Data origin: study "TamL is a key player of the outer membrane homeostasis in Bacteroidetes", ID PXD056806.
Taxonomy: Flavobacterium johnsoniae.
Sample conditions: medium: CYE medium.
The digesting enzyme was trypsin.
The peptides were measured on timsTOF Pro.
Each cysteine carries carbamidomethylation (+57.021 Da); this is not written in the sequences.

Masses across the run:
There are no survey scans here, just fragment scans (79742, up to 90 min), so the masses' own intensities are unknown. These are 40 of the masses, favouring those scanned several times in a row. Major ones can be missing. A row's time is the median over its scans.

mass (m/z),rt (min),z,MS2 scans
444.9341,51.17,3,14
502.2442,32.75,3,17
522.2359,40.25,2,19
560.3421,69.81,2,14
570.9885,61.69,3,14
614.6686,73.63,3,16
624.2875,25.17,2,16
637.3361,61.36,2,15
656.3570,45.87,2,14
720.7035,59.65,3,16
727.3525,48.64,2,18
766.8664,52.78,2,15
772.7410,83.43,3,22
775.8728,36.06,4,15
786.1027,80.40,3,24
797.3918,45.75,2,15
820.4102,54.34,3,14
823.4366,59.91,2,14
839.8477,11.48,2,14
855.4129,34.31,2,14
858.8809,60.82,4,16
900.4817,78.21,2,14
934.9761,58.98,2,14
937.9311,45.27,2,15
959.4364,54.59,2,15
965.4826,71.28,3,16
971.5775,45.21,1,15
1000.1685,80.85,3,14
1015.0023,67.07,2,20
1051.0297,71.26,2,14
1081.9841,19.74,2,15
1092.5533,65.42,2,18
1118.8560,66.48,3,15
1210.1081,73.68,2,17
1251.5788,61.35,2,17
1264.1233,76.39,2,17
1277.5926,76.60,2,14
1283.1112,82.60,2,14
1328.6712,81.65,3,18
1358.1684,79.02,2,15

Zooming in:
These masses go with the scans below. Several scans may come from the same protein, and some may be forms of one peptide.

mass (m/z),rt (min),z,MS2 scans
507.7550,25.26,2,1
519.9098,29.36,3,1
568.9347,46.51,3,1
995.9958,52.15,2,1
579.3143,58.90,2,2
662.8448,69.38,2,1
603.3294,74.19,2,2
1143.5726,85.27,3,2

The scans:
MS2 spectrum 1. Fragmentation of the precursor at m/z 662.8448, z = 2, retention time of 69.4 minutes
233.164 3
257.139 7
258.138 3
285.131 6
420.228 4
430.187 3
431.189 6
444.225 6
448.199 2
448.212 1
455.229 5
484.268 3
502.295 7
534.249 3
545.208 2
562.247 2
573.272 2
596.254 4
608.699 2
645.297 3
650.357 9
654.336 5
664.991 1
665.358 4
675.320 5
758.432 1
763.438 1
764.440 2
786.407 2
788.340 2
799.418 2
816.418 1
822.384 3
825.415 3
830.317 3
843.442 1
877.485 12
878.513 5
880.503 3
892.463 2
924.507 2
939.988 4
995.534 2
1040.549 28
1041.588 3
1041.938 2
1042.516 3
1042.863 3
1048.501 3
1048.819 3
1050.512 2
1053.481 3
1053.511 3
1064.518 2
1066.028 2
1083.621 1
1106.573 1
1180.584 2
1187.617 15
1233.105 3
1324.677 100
Rank 1: HFYNIFSQLR
Confidence in the match: very strong
Annotated peaks:
m/z 257.139: a2
m/z 285.131: b2
m/z 430.187: b3-H2O
m/z 448.199: b3
m/z 545.208: b4-NH3
m/z 562.247: b4
m/z 650.357: y5
m/z 654.336: prec-NH3++
m/z 675.320: b5
m/z 763.438: y6
m/z 822.384: b6
m/z 877.485: y7
m/z 1040.549: y8
m/z 1187.617: y9
m/z 1324.677: prec

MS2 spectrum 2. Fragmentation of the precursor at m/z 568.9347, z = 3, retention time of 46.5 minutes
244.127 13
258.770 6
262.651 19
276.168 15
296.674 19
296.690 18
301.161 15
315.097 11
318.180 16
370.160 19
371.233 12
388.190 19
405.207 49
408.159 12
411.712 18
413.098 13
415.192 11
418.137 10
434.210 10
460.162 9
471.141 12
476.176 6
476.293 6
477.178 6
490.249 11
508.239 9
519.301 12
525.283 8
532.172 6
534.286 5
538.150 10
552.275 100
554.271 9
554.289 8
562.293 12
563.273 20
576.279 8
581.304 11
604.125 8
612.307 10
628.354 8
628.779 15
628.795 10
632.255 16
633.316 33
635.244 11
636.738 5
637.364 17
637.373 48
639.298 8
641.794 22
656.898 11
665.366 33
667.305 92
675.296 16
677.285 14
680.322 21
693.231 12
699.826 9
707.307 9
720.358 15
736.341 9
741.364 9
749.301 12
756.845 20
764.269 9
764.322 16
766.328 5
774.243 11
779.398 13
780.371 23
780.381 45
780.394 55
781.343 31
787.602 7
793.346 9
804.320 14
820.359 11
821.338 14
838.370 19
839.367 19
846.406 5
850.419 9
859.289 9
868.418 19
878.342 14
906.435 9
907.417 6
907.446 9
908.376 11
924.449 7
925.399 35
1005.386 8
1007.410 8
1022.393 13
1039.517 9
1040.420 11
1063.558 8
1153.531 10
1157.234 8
Rank 1: FKEFIDSGNDFSGNK
Confidence in the match: very strong
Annotated peaks:
m/z 244.127: y2-NH3
m/z 276.168: b2
m/z 318.180: y3
m/z 388.190: b3-NH3
m/z 405.207: b3
m/z 434.210: b7++
m/z 552.275: b4
m/z 637.373: a5
m/z 641.794: b11-H2O++
m/z 665.366: b5
m/z 667.305: y6
m/z 764.322: y7-NH3
m/z 780.394: b6
m/z 781.343: y7
m/z 820.359: y8-H2O
m/z 821.338: y8-NH3
m/z 838.370: y8
m/z 839.367: y8 M+1
m/z 906.435: b8-H2O
m/z 907.417: b8-NH3
m/z 907.446: b8-H2O M+1
m/z 908.376: y9-NH3
m/z 924.449: b8
m/z 925.399: y9
m/z 1040.420: y10
m/z 1153.531: b10

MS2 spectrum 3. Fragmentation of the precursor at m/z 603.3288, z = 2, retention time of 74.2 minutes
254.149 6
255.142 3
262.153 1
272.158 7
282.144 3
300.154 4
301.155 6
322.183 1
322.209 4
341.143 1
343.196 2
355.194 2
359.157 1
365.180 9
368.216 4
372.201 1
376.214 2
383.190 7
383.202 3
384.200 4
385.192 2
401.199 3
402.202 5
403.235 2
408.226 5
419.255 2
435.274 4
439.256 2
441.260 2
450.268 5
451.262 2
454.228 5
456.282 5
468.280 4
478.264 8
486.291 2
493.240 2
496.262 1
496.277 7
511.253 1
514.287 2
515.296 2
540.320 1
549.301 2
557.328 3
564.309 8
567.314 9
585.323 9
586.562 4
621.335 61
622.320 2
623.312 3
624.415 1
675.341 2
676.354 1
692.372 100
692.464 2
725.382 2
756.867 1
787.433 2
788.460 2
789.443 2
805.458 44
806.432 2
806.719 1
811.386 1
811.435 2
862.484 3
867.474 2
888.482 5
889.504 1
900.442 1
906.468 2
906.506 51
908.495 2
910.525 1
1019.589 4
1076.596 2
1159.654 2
Rank 1: EGITLAGELFR
Confidence in the match: very strong
Annotated peaks:
m/z 272.158: a3
m/z 282.144: b3-H2O
m/z 300.154: b3
m/z 322.183: y2
m/z 343.196: TLAG internal
m/z 383.190: b4-H2O
m/z 401.199: b4
m/z 403.235: y7++
m/z 435.274: y3
m/z 486.291: a5
m/z 496.277: b5-H2O
m/z 514.287: b5
m/z 557.328: a6
m/z 564.309: y4
m/z 567.314: b6-H2O
m/z 585.323: b6
m/z 621.335: y5
m/z 675.341: y6-NH3
m/z 692.372: y6
m/z 787.433: y7-H2O
m/z 805.458: y7
m/z 888.482: y8-H2O
m/z 906.506: y8
m/z 1019.589: y9
m/z 1076.596: y10

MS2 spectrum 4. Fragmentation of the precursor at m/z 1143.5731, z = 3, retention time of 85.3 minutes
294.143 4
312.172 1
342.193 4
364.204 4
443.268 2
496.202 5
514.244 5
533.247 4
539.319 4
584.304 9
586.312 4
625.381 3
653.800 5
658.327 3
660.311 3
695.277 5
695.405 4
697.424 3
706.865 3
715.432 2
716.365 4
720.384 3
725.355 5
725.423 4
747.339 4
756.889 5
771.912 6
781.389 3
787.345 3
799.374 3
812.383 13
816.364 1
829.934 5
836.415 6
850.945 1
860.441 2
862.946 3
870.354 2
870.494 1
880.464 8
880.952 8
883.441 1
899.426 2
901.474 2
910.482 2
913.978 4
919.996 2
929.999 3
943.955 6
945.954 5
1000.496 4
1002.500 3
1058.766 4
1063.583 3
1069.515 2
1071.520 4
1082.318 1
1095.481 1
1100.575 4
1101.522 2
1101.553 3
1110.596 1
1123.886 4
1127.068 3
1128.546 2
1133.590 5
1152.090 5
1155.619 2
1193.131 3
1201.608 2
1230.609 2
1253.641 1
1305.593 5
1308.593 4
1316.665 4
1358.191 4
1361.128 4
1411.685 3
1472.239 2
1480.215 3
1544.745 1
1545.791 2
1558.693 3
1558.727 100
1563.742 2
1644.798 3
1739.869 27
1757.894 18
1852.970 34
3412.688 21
Rank 1: DLLQNNTTDITTVINTIPGVFMQSSNFTTSR
Confidence in the match: strong
Annotated peaks:
m/z 514.244: y9++
m/z 584.304: b5
m/z 725.355: y6
m/z 781.389: b7-H2O
m/z 812.383: y7
m/z 836.415: y15++
m/z 899.426: y8
m/z 943.955: y17++
m/z 1000.496: y18++
m/z 1100.575: y20++
m/z 1128.546: b10
m/z 1305.593: y11
m/z 1411.685: b13-H2O
m/z 1480.215: y27++
m/z 1558.727: y14
m/z 1739.869: b16-H2O
m/z 1757.894: b16
m/z 1852.970: b17-H2O

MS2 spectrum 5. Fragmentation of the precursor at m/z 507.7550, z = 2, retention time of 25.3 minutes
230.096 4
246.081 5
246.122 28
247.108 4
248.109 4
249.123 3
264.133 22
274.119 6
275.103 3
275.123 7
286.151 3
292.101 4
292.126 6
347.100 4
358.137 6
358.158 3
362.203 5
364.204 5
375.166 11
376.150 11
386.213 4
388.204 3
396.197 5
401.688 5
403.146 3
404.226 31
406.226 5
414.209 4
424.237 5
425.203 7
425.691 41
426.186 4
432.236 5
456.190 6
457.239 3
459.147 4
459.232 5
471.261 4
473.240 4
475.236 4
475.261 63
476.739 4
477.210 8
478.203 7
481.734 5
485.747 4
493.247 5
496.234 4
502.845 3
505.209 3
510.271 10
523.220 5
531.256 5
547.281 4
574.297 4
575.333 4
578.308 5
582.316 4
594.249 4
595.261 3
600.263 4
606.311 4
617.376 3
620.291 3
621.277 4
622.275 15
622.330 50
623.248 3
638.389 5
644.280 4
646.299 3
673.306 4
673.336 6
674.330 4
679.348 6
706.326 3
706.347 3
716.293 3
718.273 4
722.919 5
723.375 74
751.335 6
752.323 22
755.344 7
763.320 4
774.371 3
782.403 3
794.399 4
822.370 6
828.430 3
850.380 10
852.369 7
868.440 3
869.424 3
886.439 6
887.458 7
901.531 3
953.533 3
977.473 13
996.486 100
Rank 1: QYTFATGAR
Confidence in the match: very strong
Annotated peaks:
m/z 264.133: a2
m/z 274.119: b2-H2O
m/z 275.103: b2-NH3
m/z 286.151: y3-NH3
m/z 292.126: b2
m/z 375.166: b3-H2O
m/z 376.150: b3-NH3
m/z 386.213: y4-H2O
m/z 404.226: y4
m/z 475.261: y5
m/z 523.220: b4-NH3
m/z 594.249: b5-NH3
m/z 622.330: y6
m/z 706.347: y7-NH3
m/z 723.375: y7
m/z 751.335: b7-H2O
m/z 752.323: b7-NH3
m/z 822.370: b8-H2O
m/z 886.439: y8

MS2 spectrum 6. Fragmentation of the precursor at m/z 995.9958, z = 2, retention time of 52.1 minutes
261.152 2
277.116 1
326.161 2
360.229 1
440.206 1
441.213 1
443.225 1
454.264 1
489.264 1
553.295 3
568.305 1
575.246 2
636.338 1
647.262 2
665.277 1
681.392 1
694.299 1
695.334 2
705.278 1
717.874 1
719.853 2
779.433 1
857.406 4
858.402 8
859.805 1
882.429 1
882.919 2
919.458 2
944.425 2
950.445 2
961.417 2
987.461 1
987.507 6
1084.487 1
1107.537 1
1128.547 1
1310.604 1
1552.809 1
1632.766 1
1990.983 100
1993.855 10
Rank 1: INPDIKPENGYNFEVGGK
Confidence in the match: strong
Annotated peaks:
m/z 261.152: y3
m/z 360.229: y4
m/z 440.206: b4
m/z 489.264: y5
m/z 553.295: b5
m/z 636.338: y6
m/z 681.392: b6
m/z 719.853: y13++
m/z 857.406: b15-NH3++
m/z 882.429: y16++
m/z 1084.487: y10
m/z 1310.604: y12
m/z 1990.983: prec

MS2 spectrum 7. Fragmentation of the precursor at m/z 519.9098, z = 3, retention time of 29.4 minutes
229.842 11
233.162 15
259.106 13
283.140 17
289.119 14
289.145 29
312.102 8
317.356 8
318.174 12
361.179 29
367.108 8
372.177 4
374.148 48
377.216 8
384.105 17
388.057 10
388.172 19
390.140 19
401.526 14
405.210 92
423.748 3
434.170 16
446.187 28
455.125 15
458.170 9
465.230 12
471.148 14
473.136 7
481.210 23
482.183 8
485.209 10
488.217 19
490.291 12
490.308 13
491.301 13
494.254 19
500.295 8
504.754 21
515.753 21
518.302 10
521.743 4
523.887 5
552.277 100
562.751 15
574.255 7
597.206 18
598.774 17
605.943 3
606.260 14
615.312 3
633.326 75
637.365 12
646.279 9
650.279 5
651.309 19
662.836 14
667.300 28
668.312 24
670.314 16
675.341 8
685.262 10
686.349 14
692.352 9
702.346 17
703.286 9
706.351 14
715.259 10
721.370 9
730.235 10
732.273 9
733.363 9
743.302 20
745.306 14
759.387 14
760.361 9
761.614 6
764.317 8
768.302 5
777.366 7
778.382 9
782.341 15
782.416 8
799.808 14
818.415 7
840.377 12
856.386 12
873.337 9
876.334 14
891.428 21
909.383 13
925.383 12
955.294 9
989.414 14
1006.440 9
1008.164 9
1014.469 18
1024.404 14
Compared with scan 2, this peptide measures about 147.07 Da lighter. Shared peaks include that scan's y3, y6 and y9. Moved by the same mass: that scan's b4 to 405.210 (b3 here), b5 to 518.302 (b4 here), b6 to 633.326 (b5 here), b8 to 777.366 (b7 here), b10 to 1006.440 (b9 here).
Rank 1: KEFIDSGNDFSGNK
Confidence in the match: very strong
Annotated peaks:
m/z 318.174: y3
m/z 377.216: a3
m/z 388.172: y4-NH3
m/z 405.210: b3
m/z 500.295: b4-H2O
m/z 518.302: b4
m/z 552.277: y5
m/z 615.312: b5-H2O
m/z 633.326: b5
m/z 650.279: y6-NH3
m/z 667.300: y6
m/z 702.346: b6-H2O
m/z 760.361: b7-NH3
m/z 764.317: y7-NH3
m/z 777.366: b7
m/z 891.428: b8
m/z 925.383: y9
m/z 989.414: b9-NH3
m/z 1006.440: b9

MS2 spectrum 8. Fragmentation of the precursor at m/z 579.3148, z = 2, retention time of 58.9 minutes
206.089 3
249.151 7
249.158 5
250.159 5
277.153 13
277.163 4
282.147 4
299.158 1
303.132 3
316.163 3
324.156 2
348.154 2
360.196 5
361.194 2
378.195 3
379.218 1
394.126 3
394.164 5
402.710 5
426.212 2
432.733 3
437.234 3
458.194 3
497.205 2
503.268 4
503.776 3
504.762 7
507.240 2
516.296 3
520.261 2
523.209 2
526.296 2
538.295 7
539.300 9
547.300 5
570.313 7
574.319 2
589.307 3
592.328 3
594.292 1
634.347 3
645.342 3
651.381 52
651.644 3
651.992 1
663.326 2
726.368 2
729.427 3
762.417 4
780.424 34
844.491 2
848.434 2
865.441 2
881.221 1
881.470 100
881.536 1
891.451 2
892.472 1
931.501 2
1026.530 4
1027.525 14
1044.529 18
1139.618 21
Rank 1: LYTEISLYR
Confidence in the match: very strong
Annotated peaks:
m/z 249.158: a2
m/z 277.153: b2
m/z 360.196: b3-H2O
m/z 378.195: b3
m/z 432.733: y7-NH3++
m/z 507.240: b4
m/z 538.295: y4
m/z 570.313: prec-H2O++
m/z 634.347: y5-NH3
m/z 651.381: y5
m/z 762.417: y6-H2O
m/z 780.424: y6
m/z 881.470: y7
m/z 1026.530: y8-H2O
m/z 1044.529: y8

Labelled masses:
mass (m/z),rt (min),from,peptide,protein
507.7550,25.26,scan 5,QYTFATGAR,TonB-dependent receptor (A5FMW0)
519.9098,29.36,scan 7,KEFIDSGNDFSGNK,TonB-dependent receptor (A5FMW0)
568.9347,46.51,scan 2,FKEFIDSGNDFSGNK,TonB-dependent receptor (A5FMW0)
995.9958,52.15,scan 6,INPDIKPENGYNFEVGGK,TonB-dependent receptor (A5FMW0)
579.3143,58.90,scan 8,LYTEISLYR,TonB-dependent receptor (A5FMW0)
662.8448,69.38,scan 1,HFYNIFSQLR,TonB-dependent receptor (A5FMW0)
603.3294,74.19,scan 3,EGITLAGELFR,TonB-dependent receptor (A5FMW0)
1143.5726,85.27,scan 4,DLLQNNTTDITTVINTIPGVFMQSSNFTTSR,TonB-dependent receptor (A5FMW0)

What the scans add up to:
- Scans 1, 2, 3, 4, 5, 6, 7 and 8: 8 peptides of TonB-dependent receptor (Fjoh_0423, A5FMW0). These scans cover residues 65-95, 222-232, 321-329, 387-396, 474-491, 499-507 and 566-580 of its 696 residues.